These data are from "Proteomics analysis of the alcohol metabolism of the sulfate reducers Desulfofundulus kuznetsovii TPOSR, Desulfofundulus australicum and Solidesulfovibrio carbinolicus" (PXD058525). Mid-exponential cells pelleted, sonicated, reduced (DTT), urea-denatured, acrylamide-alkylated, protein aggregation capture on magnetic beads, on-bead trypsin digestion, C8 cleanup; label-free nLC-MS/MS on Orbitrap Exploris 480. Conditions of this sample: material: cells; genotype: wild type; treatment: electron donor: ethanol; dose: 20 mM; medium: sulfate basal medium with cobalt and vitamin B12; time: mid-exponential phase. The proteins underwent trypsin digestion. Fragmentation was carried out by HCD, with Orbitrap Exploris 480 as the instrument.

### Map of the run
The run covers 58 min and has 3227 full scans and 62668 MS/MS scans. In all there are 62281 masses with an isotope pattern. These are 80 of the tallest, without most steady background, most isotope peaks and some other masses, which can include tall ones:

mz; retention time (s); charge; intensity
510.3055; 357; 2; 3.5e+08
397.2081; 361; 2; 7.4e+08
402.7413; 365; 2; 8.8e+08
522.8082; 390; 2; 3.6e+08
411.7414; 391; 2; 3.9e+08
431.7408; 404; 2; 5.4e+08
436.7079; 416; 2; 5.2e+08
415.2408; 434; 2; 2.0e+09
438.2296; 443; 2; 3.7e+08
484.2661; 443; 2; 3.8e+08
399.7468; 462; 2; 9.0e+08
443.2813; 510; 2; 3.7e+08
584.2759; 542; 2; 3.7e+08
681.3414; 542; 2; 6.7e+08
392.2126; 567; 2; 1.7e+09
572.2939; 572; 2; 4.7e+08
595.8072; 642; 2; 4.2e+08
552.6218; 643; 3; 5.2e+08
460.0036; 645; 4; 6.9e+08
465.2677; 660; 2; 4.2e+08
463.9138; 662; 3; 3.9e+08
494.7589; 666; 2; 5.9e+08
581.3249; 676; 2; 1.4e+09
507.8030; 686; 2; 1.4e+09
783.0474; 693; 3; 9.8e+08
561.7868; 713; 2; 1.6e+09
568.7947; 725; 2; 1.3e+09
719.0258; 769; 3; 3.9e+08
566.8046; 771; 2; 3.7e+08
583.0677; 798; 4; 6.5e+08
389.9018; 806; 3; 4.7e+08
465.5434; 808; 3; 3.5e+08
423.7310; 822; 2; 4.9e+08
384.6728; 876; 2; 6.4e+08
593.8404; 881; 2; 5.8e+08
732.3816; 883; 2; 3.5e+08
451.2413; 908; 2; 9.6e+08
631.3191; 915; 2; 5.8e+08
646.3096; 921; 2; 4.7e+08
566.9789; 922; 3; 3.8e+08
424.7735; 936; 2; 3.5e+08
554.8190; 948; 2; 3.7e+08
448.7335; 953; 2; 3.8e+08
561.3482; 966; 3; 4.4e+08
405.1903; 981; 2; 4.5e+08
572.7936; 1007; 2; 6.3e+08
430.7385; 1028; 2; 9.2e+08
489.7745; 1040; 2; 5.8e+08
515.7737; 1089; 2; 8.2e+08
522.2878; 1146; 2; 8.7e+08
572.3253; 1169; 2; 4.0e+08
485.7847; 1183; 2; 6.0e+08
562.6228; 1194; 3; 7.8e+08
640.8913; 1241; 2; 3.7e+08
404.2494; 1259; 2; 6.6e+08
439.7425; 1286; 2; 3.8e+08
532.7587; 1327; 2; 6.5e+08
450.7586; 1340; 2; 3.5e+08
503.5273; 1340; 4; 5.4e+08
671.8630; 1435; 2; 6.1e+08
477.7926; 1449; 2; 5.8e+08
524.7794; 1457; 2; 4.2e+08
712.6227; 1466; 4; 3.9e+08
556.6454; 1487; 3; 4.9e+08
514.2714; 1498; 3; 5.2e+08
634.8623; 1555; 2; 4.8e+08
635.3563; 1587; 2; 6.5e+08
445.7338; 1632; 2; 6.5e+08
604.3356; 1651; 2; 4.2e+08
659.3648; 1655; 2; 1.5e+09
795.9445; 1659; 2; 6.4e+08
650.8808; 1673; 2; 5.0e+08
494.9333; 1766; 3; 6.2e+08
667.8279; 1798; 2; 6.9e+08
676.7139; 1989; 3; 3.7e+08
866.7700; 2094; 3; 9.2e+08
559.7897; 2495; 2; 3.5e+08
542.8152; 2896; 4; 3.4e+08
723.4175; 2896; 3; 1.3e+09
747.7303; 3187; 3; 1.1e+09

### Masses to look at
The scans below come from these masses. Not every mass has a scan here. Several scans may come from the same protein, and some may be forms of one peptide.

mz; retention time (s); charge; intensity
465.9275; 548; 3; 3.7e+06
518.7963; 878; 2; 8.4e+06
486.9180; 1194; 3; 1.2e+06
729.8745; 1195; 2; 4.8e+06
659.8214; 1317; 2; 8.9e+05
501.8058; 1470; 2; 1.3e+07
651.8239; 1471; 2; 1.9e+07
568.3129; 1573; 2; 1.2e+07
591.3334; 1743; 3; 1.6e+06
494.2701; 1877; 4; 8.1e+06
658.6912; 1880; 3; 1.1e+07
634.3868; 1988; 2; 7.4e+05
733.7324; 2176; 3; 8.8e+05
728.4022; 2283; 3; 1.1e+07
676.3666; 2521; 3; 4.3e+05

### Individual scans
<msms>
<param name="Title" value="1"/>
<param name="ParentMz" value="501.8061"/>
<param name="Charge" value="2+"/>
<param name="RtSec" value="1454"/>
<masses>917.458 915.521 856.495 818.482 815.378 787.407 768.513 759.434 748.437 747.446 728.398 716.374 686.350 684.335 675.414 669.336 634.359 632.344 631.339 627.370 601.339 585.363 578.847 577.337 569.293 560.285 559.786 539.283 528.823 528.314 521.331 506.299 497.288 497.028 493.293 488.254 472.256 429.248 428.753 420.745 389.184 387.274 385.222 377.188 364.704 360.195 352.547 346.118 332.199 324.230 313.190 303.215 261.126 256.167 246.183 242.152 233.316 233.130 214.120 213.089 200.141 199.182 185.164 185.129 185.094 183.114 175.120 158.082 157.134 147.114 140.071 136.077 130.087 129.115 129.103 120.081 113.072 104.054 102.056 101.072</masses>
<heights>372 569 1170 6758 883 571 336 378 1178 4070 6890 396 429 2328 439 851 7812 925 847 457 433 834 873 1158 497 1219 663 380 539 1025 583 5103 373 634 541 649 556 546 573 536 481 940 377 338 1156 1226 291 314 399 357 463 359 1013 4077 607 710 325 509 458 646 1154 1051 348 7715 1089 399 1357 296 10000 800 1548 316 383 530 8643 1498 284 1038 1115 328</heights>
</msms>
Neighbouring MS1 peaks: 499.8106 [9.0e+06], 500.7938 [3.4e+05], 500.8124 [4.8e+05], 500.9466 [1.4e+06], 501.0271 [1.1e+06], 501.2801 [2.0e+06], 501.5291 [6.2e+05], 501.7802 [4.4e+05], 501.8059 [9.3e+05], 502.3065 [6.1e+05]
Putative IDs:
1) ALALGAPYVK: 0.99
Fragment annotation:
* 129.103 = y1-H2O
* 130.087 = y1-NH3
* 136.077 = Imm-Y
* 147.114 = y1
* 157.134 = a2
* 185.129 = b2
* 233.130 = int PY-CO
* 242.152 = int ALG
* 246.183 = y2
* 256.167 = b3
* 261.126 = int PY
* 313.190 = int ALGA
* 360.195 = int PYV
* 389.184 = int GAPY
* 493.293 = parent-NH3^2+
* 506.299 = y4
* 577.337 = y5
* 634.359 = y6
* 747.446 = y7
* 818.482 = y8
* 856.495 = b9

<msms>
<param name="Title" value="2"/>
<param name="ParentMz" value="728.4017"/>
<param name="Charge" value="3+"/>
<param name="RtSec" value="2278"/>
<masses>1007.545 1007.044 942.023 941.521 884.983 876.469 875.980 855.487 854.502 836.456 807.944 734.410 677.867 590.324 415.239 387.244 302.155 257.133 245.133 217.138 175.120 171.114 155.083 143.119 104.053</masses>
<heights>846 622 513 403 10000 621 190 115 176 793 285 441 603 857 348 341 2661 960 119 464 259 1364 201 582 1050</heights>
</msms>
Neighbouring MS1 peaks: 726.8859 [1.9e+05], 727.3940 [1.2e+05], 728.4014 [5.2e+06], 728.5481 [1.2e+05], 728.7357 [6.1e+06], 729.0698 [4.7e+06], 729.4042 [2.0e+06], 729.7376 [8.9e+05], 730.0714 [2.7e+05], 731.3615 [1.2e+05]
Putative IDs:
1) AVMIPGFLGSNIEGALNPARR: 0.90
Fragment annotation:
* 104.053 = Imm-M
* 143.119 = a2
* 155.083 = int PG
* 171.114 = b2
* 175.120 = y1
* 217.138 = int MI-CO
* 245.133 = int MI
* 302.155 = b3
* 387.244 = a4
* 415.239 = b4
* 677.867 = y13^2+
* 734.410 = y14^2+
* 807.944 = y15^2+
* 836.456 = y16^2+
* 854.502 = y8
* 875.980 = y17-H2O^2+
* 876.469 = y17-NH3^2+
* 884.983 = y17^2+
* 941.521 = y18^2+
* 942.023 = y18^2+ isotope
* 1007.044 = y19^2+
* 1007.545 = y19^2+ isotope

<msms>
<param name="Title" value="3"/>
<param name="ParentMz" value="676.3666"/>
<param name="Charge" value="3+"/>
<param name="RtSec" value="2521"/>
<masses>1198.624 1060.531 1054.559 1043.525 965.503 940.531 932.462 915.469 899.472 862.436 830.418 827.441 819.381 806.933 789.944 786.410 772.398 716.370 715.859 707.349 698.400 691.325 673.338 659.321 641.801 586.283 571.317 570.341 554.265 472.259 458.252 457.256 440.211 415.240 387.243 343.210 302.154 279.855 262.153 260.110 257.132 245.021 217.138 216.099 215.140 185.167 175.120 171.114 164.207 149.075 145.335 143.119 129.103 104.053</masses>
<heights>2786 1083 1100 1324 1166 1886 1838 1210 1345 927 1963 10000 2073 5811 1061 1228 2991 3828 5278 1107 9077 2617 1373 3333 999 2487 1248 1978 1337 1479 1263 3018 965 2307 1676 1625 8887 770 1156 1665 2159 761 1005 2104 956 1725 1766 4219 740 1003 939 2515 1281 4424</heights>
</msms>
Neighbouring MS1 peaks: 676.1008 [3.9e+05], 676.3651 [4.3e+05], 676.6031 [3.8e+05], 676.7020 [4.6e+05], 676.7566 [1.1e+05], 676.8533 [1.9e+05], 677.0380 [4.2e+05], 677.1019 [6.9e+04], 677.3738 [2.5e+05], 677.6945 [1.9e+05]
Against scan 2, the neutral mass is about 156.11 Da lighter. Shared peaks include that scan's b2, b3, b4 and y1. Shifted by that mass, divided by the ion's charge: that scan's y8 to 698.400 (y7 here), y17^2+ to 806.933 (y16^2+ here).
Putative IDs:
1) AVMIPGFLGSNIEGALNPAR: 0.99
Fragment annotation:
* 104.053 = Imm-M
* 143.119 = a2
* 171.114 = b2
* 175.120 = y1
* 302.154 = b3
* 343.210 = y3
* 387.243 = a4
* 415.240 = b4
* 457.256 = y4
* 472.259 = int PGFLG
* 570.341 = y5
* 698.400 = y7
* 806.933 = y16^2+
* 827.441 = y8
* 940.531 = y9
* 1054.559 = y10
* 1198.624 = y12
Apparently also in the isolation window: MQIKAEEISQIIEQQIQHYESR, charge 4, m/z 676.10; its peaks: b2 260.110, y2 262.153, y6 819.381, b7 830.418, y7 932.462, y8 1060.531

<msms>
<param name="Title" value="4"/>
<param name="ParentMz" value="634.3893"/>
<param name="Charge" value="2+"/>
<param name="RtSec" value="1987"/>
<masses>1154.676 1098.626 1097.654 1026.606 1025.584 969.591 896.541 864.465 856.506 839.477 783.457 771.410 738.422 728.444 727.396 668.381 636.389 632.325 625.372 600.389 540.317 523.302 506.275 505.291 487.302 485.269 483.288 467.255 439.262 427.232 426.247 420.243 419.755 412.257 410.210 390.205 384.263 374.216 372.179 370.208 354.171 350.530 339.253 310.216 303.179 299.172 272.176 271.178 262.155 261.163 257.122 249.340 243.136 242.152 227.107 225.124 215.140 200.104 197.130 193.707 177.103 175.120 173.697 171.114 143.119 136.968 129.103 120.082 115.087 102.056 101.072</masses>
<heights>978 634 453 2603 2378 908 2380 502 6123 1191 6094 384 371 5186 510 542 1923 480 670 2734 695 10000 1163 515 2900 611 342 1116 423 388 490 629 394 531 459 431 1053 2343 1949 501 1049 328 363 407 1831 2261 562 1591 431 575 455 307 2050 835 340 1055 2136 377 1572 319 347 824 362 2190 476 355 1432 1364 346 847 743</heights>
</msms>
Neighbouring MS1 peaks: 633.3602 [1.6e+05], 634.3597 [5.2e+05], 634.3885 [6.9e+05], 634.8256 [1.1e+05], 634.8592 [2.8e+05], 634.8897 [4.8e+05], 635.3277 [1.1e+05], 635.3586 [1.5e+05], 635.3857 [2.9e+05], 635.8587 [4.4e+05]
Putative IDs:
1) LGAGLQQLLAGAR: 0.90
Fragment annotation:
* 101.072 = Imm-Q
* 143.119 = a2
* 171.114 = b2
* 175.120 = y1
* 200.104 = int AGA
* 242.152 = b3
* 271.178 = a4
* 299.172 = b4
* 303.179 = y3
* 370.208 = int LQQ
* 374.216 = y4
* 384.263 = a5
* 412.257 = b5
* 420.243 = y8-NH3^2+
* 427.232 = int GLQQ
* 487.302 = y5
* 505.291 = y10-NH3^2+
* 540.317 = b6
* 600.389 = y6
* 625.372 = parent-H2O^2+
* 668.381 = b7
* 728.444 = y7
* 839.477 = y8-NH3
* 856.506 = y8
* 969.591 = y9
* 1026.606 = y10
* 1097.654 = y11
* 1154.676 = y12

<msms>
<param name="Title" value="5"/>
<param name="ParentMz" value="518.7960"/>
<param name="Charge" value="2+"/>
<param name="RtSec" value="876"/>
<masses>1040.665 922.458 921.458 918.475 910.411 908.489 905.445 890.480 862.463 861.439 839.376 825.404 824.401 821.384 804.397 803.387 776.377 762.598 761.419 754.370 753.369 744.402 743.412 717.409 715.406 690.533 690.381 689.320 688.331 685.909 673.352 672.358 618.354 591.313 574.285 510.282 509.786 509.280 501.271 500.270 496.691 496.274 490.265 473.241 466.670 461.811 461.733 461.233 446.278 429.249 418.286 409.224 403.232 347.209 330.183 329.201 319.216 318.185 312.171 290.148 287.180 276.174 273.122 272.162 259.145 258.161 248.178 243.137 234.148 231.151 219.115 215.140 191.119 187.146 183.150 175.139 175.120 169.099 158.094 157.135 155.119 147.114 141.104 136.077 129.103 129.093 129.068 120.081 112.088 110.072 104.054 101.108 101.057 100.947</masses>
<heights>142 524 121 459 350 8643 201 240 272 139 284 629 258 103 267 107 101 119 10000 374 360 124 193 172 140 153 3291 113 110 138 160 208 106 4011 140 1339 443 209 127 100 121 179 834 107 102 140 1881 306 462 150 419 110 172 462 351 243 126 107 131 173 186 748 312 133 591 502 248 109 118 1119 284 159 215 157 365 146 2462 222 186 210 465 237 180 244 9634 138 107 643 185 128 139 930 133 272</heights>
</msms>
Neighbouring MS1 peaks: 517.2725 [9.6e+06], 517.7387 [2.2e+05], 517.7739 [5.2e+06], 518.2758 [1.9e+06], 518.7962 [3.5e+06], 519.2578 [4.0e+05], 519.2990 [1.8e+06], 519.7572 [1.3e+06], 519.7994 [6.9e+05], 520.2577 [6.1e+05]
Putative IDs:
1) KFAVTSIDR: 0.99
Fragment annotation:
* 101.108 = a1
* 112.088 = Imm-R-NH3
* 120.081 = Imm-F
* 158.094 = y1-NH3
* 175.120 = y1
* 191.119 = int FA-CO
* 219.115 = int FA
* 248.178 = a2
* 258.161 = b2-H2O
* 259.145 = b2-NH3
* 272.162 = int AVT
* 273.122 = y2-NH3
* 276.174 = b2
* 290.148 = y2
* 318.185 = int FAV
* 319.216 = a3
* 329.201 = b3-H2O
* 330.183 = b3-NH3
* 347.209 = b3
* 403.232 = y3
* 418.286 = a4
* 429.249 = b4-NH3
* 446.278 = b4
* 473.241 = y4-NH3
* 490.265 = y4
* 509.786 = parent-H2O^2+
* 510.282 = parent-NH3^2+
* 574.285 = y5-NH3
* 591.313 = y5
* 673.352 = y6-NH3
* 690.381 = y6
* 743.412 = y7-H2O
* 761.419 = y7
* 890.480 = y8-H2O
* 908.489 = y8

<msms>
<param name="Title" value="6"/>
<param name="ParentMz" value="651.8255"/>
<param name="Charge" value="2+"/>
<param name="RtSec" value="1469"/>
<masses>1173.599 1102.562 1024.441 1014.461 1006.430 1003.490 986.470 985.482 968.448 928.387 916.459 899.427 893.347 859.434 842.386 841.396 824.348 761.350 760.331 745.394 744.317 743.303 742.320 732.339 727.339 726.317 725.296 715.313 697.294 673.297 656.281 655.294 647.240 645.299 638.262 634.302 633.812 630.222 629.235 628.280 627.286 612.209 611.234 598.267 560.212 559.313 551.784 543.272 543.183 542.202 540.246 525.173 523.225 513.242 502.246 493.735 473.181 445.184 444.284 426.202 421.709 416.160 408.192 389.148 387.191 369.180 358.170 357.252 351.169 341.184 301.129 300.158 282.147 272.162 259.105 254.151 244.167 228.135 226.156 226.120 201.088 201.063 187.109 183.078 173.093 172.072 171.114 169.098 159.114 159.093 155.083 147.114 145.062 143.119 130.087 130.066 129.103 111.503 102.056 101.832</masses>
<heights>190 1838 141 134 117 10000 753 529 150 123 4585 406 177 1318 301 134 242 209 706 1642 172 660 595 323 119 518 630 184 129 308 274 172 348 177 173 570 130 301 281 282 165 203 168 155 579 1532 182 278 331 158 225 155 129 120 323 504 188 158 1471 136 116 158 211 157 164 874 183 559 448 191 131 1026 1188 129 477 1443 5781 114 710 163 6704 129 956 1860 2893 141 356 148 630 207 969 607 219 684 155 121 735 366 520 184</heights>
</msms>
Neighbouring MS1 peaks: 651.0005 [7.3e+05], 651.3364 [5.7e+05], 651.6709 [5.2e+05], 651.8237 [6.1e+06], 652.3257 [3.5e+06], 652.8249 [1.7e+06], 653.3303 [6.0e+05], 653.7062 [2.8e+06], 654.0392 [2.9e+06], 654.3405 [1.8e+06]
Putative IDs:
1) EAVSGNWDSLPK: 0.99
Fragment annotation:
* 102.056 = a1
* 129.103 = y1-H2O
* 130.087 = y1-NH3
* 143.119 = int AV-CO
* 145.062 = int SG
* 147.114 = y1
* 159.093 = Imm-W
* 159.114 = int VS-CO
* 169.098 = int VS-H2O
* 171.114 = int AV
* 172.072 = int GN
* 173.093 = a2
* 183.078 = b2-H2O
* 187.109 = int VS
* 201.088 = b2
* 226.156 = y2-H2O
* 244.167 = y2
* 259.105 = int SGN
* 272.162 = a3
* 282.147 = b3-H2O
* 300.158 = b3
* 357.252 = y3
* 369.180 = b4-H2O
* 387.191 = b4
* 389.148 = int WDS
* 416.160 = int NWD
* 421.709 = y7-NH3^2+
* 426.202 = b5-H2O
* 444.284 = y4
* 445.184 = int SGNW
* 473.181 = int GNWD
* 493.735 = y9-NH3^2+
* 502.246 = y9^2+
* 540.246 = b6-H2O
* 543.272 = y10-NH3^2+
* 551.784 = y10^2+
* 559.313 = y5
* 745.394 = y6
* 859.434 = y7
* 899.427 = y8-NH3
* 916.459 = y8
* 928.387 = b9-H2O
* 985.482 = y9-H2O
* 986.470 = y9-NH3
* 1003.490 = y9
* 1102.562 = y10
* 1173.599 = y11

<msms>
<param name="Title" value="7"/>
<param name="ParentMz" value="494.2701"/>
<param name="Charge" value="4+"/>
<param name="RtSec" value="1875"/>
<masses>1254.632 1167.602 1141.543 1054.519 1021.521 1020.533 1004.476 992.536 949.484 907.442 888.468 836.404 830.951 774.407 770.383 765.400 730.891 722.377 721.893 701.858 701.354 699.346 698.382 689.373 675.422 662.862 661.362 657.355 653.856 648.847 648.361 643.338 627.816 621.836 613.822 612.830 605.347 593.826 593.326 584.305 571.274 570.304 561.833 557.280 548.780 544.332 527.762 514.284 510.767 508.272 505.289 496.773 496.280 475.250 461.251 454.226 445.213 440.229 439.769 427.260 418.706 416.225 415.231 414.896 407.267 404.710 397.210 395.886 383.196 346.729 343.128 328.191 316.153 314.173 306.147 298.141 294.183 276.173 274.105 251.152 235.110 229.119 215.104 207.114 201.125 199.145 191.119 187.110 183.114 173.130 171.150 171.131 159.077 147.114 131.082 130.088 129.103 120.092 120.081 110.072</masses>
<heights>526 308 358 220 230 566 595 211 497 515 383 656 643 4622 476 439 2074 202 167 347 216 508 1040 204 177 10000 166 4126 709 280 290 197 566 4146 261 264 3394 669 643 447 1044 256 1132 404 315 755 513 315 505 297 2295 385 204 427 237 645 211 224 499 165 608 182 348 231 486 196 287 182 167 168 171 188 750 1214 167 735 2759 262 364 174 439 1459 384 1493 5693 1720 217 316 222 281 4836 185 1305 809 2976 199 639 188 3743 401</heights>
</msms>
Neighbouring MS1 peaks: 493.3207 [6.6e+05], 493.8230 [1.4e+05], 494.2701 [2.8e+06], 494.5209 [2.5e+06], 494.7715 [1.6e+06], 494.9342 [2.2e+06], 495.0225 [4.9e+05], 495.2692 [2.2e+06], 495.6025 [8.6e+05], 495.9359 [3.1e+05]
Putative IDs:
1) VVDLSFAGGLAREDHIFK: 0.99
Fragment annotation:
* 110.072 = Imm-H
* 120.081 = Imm-F
* 129.103 = y1-H2O
* 130.088 = y1-NH3
* 147.114 = y1
* 171.150 = a2
* 173.130 = int LS-CO
* 183.114 = int LS-H2O
* 187.110 = int VD-CO
* 199.145 = b2
* 201.125 = int LS
* 207.114 = int SF-CO
* 215.104 = int VD
* 229.119 = int DL
* 235.110 = int SF
* 251.152 = int HI
* 276.173 = y2-H2O
* 294.183 = y2
* 298.141 = int DLS-H2O
* 306.147 = int SFA
* 314.173 = b3
* 316.153 = int DLS
* 328.191 = int VDL
* 395.886 = y10^3+
* 407.267 = y3
* 414.896 = y11^3+
* 415.231 = y11^3+ isotope
* 427.260 = b4
* 496.280 = b5-H2O
* 508.272 = y8^2+
* 544.332 = y4
* 593.326 = y10^2+
* 593.826 = y10^2+ isotope
* 612.830 = y11-H2O^2+
* 621.836 = y11^2+
* 648.847 = y12-NH3^2+
* 657.355 = y12^2+
* 661.362 = b6
* 722.377 = y13-NH3^2+
* 730.891 = y13^2+
* 765.400 = y14-H2O^2+
* 770.383 = y6-H2O
* 774.407 = y14^2+
* 830.951 = y15^2+
* 888.468 = y16^2+

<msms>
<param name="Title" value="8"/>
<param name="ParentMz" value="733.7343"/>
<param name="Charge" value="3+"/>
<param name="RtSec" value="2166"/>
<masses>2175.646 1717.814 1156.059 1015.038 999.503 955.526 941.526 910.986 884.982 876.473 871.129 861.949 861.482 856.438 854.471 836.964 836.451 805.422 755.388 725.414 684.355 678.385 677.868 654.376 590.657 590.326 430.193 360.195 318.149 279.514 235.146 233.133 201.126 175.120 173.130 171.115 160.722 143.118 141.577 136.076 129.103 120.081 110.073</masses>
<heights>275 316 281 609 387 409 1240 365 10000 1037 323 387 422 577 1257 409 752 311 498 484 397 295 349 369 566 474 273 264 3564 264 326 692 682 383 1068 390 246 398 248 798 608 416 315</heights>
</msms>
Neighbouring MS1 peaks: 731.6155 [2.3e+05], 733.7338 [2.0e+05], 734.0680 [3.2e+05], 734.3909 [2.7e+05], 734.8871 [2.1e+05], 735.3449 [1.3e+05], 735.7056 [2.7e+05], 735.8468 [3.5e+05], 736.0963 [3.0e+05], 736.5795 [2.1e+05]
Relative to scan 2, this peptide measures about 16.00 Da heavier. Shared peaks include that scan's b2, y1, y13^2+, y16^2+, y17^2+ and y18^2+. Shifted by that mass, divided by the ion's charge: scan 2's b3 to 318.149, y19^2+ to 1015.038.
Putative IDs:
1) AVM(ox)IPGFLGSNIEGALNPARR: 0.90
Fragment annotation:
* 120.081 = Imm-F
* 143.118 = a2
* 171.115 = b2
* 175.120 = y1
* 318.149 = b3
* 360.195 = int VM(ox)I
* 677.868 = y13^2+
* 725.414 = y14-H2O^2+
* 836.451 = y16^2+
* 876.473 = y17-NH3^2+
* 884.982 = y17^2+
* 941.526 = y18^2+
* 1015.038 = y19^2+

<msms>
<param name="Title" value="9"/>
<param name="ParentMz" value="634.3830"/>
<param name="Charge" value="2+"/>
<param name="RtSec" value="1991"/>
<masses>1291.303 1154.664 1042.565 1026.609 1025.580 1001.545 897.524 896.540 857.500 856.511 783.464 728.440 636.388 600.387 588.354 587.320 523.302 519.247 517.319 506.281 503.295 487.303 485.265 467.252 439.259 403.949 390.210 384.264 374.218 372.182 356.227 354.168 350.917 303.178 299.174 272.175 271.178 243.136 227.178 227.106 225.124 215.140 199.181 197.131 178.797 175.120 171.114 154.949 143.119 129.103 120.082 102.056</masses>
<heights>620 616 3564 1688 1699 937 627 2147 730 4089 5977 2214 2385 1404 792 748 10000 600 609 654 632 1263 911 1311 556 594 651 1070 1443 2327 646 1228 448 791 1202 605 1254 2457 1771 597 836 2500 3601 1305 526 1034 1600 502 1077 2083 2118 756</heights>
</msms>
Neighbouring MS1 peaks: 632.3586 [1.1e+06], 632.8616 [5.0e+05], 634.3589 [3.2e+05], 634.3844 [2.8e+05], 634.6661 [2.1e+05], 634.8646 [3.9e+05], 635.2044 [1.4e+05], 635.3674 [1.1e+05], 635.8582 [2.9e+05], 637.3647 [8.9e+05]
Same precursor as scan 4 and at about the same time. The peaks in common include that scan's y3, y4, y5, y6, y7, y8, y10 and y12.
Putative IDs:
1) LGAGLQQLLAGAR: 0.99
Fragment annotation:
* 143.119 = a2
* 171.114 = b2
* 175.120 = y1
* 271.178 = a4
* 299.174 = b4
* 303.178 = y3
* 374.218 = y4
* 487.303 = y5
* 600.387 = y6
* 728.440 = y7
* 856.511 = y8
* 1026.609 = y10
* 1154.664 = y12
Apparently also in the isolation window: ELEIFIPPGPR, charge 2, m/z 634.36; its peaks: b2 243.136, y2 272.175, b3 372.182, b4 485.265, y5 523.302, y6 636.388, y8 896.540, y9 1025.580

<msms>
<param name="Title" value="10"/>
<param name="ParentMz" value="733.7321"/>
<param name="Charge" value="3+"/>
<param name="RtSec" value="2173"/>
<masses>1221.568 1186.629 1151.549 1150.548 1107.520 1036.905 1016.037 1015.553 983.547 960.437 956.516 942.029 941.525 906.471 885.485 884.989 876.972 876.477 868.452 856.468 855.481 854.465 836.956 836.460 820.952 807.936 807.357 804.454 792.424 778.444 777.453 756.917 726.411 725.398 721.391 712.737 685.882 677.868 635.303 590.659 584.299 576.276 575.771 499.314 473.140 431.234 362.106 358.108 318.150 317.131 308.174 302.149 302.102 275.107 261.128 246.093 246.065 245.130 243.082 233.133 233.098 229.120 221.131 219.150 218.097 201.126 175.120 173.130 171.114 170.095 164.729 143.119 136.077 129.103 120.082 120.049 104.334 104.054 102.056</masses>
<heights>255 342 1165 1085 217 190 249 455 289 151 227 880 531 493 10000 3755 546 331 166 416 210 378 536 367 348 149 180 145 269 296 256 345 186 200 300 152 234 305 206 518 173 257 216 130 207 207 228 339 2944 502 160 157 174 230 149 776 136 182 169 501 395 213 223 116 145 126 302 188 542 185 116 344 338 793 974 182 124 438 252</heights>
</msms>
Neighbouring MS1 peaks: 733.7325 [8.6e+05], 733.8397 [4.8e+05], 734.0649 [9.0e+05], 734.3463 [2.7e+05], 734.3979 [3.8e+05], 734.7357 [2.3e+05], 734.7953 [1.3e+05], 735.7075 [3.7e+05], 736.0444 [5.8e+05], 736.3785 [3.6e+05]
The same precursor as scan 8 and at about the same time. Shared peaks include that scan's b2, b3, y1, y13^2+, y16^2+, y17^2+ and y18^2+.
Putative IDs:
1) AVM(ox)IPGFLGSNIEGALNPARR: 0.90
Fragment annotation:
* 102.056 = Imm-E
* 104.054 = Imm-M
* 120.082 = Imm-F
* 143.119 = a2
* 171.114 = b2
* 175.120 = y1
* 318.150 = b3
* 431.234 = b4
* 499.314 = y4
* 677.868 = y13^2+
* 725.398 = y14-H2O^2+
* 807.936 = y15^2+
* 836.460 = y16^2+
* 836.956 = y16^2+ isotope
* 876.477 = y17-NH3^2+
* 876.972 = y17-NH3^2+ isotope
* 884.989 = y17^2+
* 941.525 = y18^2+
* 942.029 = y18^2+ isotope
* 983.547 = y9

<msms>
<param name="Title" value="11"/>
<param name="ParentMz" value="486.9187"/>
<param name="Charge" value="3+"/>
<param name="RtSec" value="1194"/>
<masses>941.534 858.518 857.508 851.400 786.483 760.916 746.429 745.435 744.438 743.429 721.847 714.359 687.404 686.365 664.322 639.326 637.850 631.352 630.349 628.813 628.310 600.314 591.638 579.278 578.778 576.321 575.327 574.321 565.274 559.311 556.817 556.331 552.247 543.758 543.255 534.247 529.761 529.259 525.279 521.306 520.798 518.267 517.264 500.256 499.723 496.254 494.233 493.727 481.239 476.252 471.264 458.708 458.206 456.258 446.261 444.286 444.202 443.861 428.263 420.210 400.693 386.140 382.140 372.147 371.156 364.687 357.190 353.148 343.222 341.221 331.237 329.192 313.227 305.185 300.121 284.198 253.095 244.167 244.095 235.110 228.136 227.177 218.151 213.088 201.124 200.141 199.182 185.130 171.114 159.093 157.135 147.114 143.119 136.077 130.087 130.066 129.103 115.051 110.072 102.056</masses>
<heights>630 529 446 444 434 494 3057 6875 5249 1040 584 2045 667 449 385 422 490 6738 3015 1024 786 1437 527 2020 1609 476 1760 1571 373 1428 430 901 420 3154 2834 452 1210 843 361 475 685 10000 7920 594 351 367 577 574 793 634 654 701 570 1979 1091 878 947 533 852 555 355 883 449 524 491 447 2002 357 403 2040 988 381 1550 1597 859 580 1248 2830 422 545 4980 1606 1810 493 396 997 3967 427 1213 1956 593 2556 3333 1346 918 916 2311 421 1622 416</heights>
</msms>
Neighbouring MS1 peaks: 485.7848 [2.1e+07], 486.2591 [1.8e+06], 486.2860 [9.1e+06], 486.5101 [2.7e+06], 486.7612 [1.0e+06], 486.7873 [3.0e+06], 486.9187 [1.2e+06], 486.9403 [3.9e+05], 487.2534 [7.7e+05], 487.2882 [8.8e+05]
Relative to scan 6, the neutral mass is about 156.10 Da heavier. The peaks in common include scan 6's y1, y2, y4 and y5. Shifted by that mass: scan 6's b2 to 357.190 (b3 here), b3 to 456.258 (b4 here).
Putative IDs:
1) REAVSGNWDSLPK: 0.99
Fragment annotation:
* 102.056 = Imm-E
* 129.103 = y1-H2O
* 130.087 = y1-NH3
* 147.114 = y1
* 159.093 = Imm-W
* 244.167 = y2
* 329.192 = a3
* 357.190 = b3
* 364.687 = y6-NH3^2+
* 428.263 = a4
* 444.286 = y4
* 456.258 = b4
* 481.239 = parent-NH3^3+
* 499.723 = b9-NH3^2+
* 525.279 = b5-H2O
* 559.311 = y5
* 600.314 = b6
* 686.365 = a7
* 714.359 = b7
Apparently also in the isolation window: GGIIIPDSAK, charge 2, m/z 485.78; its peaks: b2 115.051, y2 218.151, b3 228.136, y3 305.185, b4 341.221, y4 420.210, y5 517.264, y6 630.349

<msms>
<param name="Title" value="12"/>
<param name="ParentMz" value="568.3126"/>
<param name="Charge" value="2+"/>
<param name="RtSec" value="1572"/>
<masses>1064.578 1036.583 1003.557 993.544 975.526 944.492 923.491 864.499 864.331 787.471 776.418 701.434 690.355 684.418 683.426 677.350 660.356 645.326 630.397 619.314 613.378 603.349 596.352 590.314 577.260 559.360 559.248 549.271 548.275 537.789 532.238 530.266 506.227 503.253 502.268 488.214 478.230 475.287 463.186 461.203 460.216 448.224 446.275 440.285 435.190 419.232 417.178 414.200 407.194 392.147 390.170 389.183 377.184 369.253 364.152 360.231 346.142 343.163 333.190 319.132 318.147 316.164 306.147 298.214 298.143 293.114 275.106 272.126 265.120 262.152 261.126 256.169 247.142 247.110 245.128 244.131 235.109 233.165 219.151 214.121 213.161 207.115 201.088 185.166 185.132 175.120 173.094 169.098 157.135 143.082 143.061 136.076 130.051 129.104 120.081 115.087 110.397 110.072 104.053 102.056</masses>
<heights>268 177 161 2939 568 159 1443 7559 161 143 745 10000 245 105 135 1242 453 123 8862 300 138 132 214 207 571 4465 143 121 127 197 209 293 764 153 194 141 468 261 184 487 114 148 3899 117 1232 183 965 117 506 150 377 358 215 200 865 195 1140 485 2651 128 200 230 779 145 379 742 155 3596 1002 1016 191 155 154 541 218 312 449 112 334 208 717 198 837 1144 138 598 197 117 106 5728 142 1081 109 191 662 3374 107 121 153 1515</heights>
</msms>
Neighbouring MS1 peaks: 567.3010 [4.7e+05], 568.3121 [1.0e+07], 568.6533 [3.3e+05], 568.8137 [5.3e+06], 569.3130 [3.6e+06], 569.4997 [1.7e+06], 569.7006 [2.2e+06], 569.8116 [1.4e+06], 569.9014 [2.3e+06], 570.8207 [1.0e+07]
Putative IDs:
1) AAEYAALLASR: 0.99
Fragment annotation:
* 102.056 = Imm-E
* 115.087 = a2
* 136.076 = Imm-Y
* 143.082 = b2
* 173.094 = int AE-CO
* 175.120 = y1
* 201.088 = int AE
* 207.115 = int YA-CO
* 235.109 = int YA
* 244.131 = a3
* 245.128 = y2-NH3
* 256.169 = int AAL
* 262.152 = y2
* 265.120 = int EY-CO
* 272.126 = b3
* 275.106 = int EY-H2O
* 293.114 = int EY
* 298.214 = int ALL
* 306.147 = int YAA
* 316.164 = y3-NH3
* 333.190 = y3
* 346.142 = int AEY-H2O
* 364.152 = int AEY
* 369.253 = int AALL
* 407.194 = a4
* 417.178 = b4-H2O
* 419.232 = int YAAL
* 435.190 = b4
* 446.275 = y4
* 478.230 = a5
* 488.214 = b5-H2O
* 506.227 = b5
* 549.271 = a6
* 559.248 = b6-H2O
* 559.360 = y5
* 577.260 = b6
* 630.397 = y6
* 683.426 = y7-H2O
* 690.355 = b7
* 701.434 = y7
* 864.499 = y8
* 975.526 = y9-H2O
* 993.544 = y9
* 1064.578 = y10

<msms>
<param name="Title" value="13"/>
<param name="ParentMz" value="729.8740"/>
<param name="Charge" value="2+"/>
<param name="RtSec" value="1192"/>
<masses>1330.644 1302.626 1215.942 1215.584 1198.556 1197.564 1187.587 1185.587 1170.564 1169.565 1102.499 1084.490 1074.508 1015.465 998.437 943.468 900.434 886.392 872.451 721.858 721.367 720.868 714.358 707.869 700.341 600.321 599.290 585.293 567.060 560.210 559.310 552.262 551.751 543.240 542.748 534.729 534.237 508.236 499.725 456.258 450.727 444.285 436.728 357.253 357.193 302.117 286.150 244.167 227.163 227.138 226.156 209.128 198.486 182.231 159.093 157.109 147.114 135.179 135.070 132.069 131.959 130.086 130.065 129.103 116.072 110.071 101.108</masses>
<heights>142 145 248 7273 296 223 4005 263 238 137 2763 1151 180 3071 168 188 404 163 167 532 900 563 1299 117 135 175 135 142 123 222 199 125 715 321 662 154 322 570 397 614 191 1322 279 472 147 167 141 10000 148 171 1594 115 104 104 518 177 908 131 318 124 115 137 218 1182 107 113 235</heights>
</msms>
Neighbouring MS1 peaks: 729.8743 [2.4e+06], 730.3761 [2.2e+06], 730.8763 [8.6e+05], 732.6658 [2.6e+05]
Same neutral mass as scan 11, at another charge and at about the same time. The peaks in common include that scan's b3, b4, b6, b7, y1, y2, y4 and y5.
Putative IDs:
1) REAVSGNWDSLPK: 0.99
Fragment annotation:
* 101.108 = Imm-K
* 129.103 = y1-H2O
* 130.086 = y1-NH3
* 147.114 = y1
* 159.093 = Imm-W
* 226.156 = y2-H2O
* 227.138 = y2-NH3
* 244.167 = y2
* 286.150 = b2
* 302.117 = int WD
* 357.193 = b3
* 357.253 = y3
* 444.285 = y4
* 450.727 = b8^2+
* 456.258 = b4
* 499.725 = b9-NH3^2+
* 508.236 = b9^2+
* 542.748 = b10-H2O^2+
* 543.240 = b10-NH3^2+
* 551.751 = b10^2+
* 559.310 = y5
* 599.290 = b11-H2O^2+
* 600.321 = b6
* 714.358 = b7
* 720.868 = parent-H2O^2+
* 721.367 = parent-NH3^2+
* 900.434 = b8
* 998.437 = b9-NH3
* 1015.465 = b9
* 1074.508 = a10
* 1084.490 = b10-H2O
* 1102.499 = b10
* 1187.587 = a11
* 1197.564 = b11-H2O
* 1198.556 = b11-NH3
* 1215.584 = b11
* 1302.626 = y12

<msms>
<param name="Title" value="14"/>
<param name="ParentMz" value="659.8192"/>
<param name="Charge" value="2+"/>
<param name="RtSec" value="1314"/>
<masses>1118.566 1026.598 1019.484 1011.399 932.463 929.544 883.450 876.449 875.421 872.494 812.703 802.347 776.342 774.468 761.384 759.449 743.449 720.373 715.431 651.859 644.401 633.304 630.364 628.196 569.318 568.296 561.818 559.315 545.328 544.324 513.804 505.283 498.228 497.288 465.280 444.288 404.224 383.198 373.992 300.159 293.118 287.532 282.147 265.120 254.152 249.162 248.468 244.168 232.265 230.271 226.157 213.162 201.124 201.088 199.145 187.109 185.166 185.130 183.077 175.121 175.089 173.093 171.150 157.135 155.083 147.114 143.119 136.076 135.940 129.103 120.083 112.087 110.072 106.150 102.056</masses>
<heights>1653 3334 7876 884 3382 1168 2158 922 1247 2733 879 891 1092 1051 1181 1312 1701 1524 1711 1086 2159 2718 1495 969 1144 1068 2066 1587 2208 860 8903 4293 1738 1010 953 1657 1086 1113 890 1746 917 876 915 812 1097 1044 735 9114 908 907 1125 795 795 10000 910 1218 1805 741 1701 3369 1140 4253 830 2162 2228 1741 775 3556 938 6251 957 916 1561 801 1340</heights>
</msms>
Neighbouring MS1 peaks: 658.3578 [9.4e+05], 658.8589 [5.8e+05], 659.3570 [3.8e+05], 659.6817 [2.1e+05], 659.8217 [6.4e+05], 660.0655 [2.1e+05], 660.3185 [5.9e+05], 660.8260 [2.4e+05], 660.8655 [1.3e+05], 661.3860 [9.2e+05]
Against scan 6, the neutral mass is about 15.99 Da heavier. Shared peaks include scan 6's b2, b3, y1, y2, y4 and y5. Moved by the same mass: that scan's y6 to 761.384, y7 to 875.421, y8 to 932.463, y9 to 1019.484, y10 to 1118.566.
Putative IDs:
1) EAVSGNW(ox)DSLPK: 0.90
Fragment annotation:
* 102.056 = a1
* 129.103 = y1-H2O
* 147.114 = y1
* 173.093 = a2
* 183.077 = b2-H2O
* 201.088 = b2
* 226.157 = y2-H2O
* 244.168 = y2
* 282.147 = b3-H2O
* 300.159 = b3
* 444.288 = y4
* 559.315 = y5
* 761.384 = y6
* 875.421 = y7
* 932.463 = y8
* 1019.484 = y9
* 1118.566 = y10

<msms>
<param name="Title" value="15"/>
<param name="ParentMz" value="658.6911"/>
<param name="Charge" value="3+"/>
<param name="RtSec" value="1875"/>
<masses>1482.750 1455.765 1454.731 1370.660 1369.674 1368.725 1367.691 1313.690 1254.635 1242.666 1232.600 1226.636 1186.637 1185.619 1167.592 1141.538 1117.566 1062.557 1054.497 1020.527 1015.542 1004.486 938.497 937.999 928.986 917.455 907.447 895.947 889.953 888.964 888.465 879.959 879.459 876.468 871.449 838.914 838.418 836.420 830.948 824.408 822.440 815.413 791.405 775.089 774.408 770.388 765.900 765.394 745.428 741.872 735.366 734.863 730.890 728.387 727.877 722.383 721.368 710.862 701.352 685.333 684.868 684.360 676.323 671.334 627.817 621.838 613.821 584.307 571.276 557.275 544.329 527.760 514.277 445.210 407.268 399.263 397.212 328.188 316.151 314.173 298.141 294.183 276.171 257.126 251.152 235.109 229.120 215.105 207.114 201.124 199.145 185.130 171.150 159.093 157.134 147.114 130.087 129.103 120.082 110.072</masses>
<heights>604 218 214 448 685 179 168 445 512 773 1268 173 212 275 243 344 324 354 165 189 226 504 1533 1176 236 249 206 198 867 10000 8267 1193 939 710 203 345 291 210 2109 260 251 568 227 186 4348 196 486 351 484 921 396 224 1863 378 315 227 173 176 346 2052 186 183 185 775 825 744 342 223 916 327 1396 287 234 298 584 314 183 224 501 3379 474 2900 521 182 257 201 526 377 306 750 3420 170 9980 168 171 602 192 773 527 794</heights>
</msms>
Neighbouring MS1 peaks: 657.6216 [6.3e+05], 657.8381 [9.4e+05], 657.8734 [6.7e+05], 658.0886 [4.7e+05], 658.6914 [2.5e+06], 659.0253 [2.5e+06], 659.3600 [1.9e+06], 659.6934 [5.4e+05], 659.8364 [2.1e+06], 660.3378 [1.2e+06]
The same neutral mass as scan 7, in a different charge state and at about the same time. The peaks in common include scan 7's y2, y3, y4, y11^2+, y13^2+, y14^2+, y15^2+ and y16^2+.
Putative IDs:
1) VVDLSFAGGLAREDHIFK: 0.99
Fragment annotation:
* 110.072 = Imm-H
* 120.082 = Imm-F
* 129.103 = y1-H2O
* 130.087 = y1-NH3
* 147.114 = y1
* 157.134 = int LA-CO
* 171.150 = a2
* 185.130 = int LA
* 199.145 = b2
* 201.124 = int LS
* 207.114 = int SF-CO
* 215.105 = int VD
* 229.120 = int DL
* 235.109 = int SF
* 251.152 = int HI
* 276.171 = y2-H2O
* 294.183 = y2
* 298.141 = int DLS-H2O
* 314.173 = b3
* 316.151 = int DLS
* 328.188 = int VDL
* 407.268 = y3
* 544.329 = y4
* 621.838 = y11^2+
* 722.383 = y13-NH3^2+
* 730.890 = y13^2+
* 765.394 = y14-H2O^2+
* 765.900 = y14-NH3^2+
* 770.388 = y6-H2O
* 774.408 = y14^2+
* 822.440 = y15-NH3^2+
* 830.948 = y15^2+
* 879.459 = y16-H2O^2+
* 879.959 = y16-H2O^2+ isotope
* 888.465 = y16^2+
* 888.964 = y16^2+ isotope
* 928.986 = y17-H2O^2+
* 937.999 = y17^2+
* 938.497 = y17^2+ isotope
* 1015.542 = y8
* 1242.666 = y11

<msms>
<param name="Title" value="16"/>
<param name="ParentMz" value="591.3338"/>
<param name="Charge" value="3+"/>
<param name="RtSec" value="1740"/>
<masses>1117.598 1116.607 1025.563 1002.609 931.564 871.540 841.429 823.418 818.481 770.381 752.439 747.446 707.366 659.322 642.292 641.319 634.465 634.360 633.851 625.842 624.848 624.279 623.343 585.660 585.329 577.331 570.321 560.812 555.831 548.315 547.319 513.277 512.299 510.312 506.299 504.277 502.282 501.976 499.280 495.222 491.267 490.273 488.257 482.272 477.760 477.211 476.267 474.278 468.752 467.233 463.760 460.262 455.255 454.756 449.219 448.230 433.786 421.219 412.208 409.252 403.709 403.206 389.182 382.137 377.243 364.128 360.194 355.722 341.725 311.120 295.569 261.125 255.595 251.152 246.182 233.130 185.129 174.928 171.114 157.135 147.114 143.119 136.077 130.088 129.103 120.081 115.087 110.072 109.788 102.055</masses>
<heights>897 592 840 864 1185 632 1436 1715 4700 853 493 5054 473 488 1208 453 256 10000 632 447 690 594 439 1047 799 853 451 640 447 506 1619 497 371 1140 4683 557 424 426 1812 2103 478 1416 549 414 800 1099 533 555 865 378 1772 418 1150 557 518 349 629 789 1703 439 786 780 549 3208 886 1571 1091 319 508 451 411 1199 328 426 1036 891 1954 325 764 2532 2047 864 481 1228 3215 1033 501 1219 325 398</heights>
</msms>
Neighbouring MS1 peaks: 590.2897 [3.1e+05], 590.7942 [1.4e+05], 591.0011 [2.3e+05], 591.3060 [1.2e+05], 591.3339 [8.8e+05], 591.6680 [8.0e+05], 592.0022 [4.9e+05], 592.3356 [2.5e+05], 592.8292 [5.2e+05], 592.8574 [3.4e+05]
Against scan 1, this peptide measures about 769.38 Da heavier. Recurring here: scan 1's y1, y2, y4, y5, y6, y7 and y8. Moved by the same mass: that scan's b3 to 1025.563 (b9 here).
Putative IDs:
1) EDHIFKALALGAPYVK: 0.99
Fragment annotation:
* 102.055 = a1
* 110.072 = Imm-H
* 120.081 = Imm-F
* 129.103 = y1-H2O
* 130.088 = y1-NH3
* 136.077 = Imm-Y
* 143.119 = int LG-CO
* 147.114 = y1
* 157.135 = int AL-CO
* 171.114 = int LG
* 185.129 = int AL
* 233.130 = int PY-CO
* 246.182 = y2
* 251.152 = int HI
* 261.125 = int PY
* 360.194 = int PYV
* 364.128 = b3-H2O
* 382.137 = b3
* 389.182 = int GAPY
* 409.252 = y3
* 412.208 = b7-H2O^2+
* 421.219 = b7^2+
* 468.752 = b8-H2O^2+
* 477.211 = b4-H2O
* 477.760 = b8^2+
* 495.222 = b4
* 504.277 = b9-H2O^2+
* 506.299 = y4
* 513.277 = b9^2+
* 548.315 = y15^3+
* 560.812 = b10-H2O^2+
* 577.331 = y5
* 585.329 = parent-H2O^3+
* 585.660 = parent-NH3^3+
* 624.279 = b5-H2O
* 624.848 = b12-H2O^2+
* 633.851 = b12^2+
* 634.360 = y6
* 642.292 = b5
* 747.446 = y7
* 770.381 = b6
* 818.481 = y8
* 823.418 = b7-H2O
* 841.429 = b7
* 931.564 = y9
* 1002.609 = y10
* 1025.563 = b9

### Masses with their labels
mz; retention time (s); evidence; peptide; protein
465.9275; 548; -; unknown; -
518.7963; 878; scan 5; KFAVTSIDR; FMN-binding glutamate synthase family protein (A0A4P6HPT4)
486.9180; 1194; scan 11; REAVSGNWDSLPK; FMN-binding glutamate synthase family protein (A0A4P6HPT4)
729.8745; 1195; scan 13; REAVSGNWDSLPK; FMN-binding glutamate synthase family protein (A0A4P6HPT4)
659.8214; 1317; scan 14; EAVSGNW(ox)DSLPK; FMN-binding glutamate synthase family protein (A0A4P6HPT4)
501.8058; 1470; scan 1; ALALGAPYVK; FMN-binding glutamate synthase family protein (A0A4P6HPT4)
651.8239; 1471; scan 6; EAVSGNWDSLPK; FMN-binding glutamate synthase family protein (A0A4P6HPT4)
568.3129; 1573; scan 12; AAEYAALLASR; FMN-binding glutamate synthase family protein (A0A4P6HPT4)
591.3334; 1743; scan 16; EDHIFKALALGAPYVK; FMN-binding glutamate synthase family protein (A0A4P6HPT4)
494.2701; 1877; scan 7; VVDLSFAGGLAREDHIFK; FMN-binding glutamate synthase family protein (A0A4P6HPT4)
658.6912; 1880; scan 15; VVDLSFAGGLAREDHIFK; FMN-binding glutamate synthase family protein (A0A4P6HPT4)
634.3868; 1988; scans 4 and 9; LGAGLQQLLAGAR; FMN-binding glutamate synthase family protein (A0A4P6HPT4)
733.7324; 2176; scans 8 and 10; AVM(ox)IPGFLGSNIEGALNPARR; FMN-binding glutamate synthase family protein (A0A4P6HPT4)
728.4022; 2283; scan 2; AVMIPGFLGSNIEGALNPARR; FMN-binding glutamate synthase family protein (A0A4P6HPT4)
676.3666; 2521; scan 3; AVMIPGFLGSNIEGALNPAR; FMN-binding glutamate synthase family protein (A0A4P6HPT4)

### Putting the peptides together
- Scans 1, 2, 3, 4, 5, 6, 7, 8, 9, 10, 11, 12, 13, 14, 15 and 16: 10 peptides of FMN-binding glutamate synthase family protein (C3Y92_08075, A0A4P6HPT4, Solidesulfovibrio carbinolicus). These scans cover residues 365-375, 379-406, 413-445 and 490-511 of its 544 residues.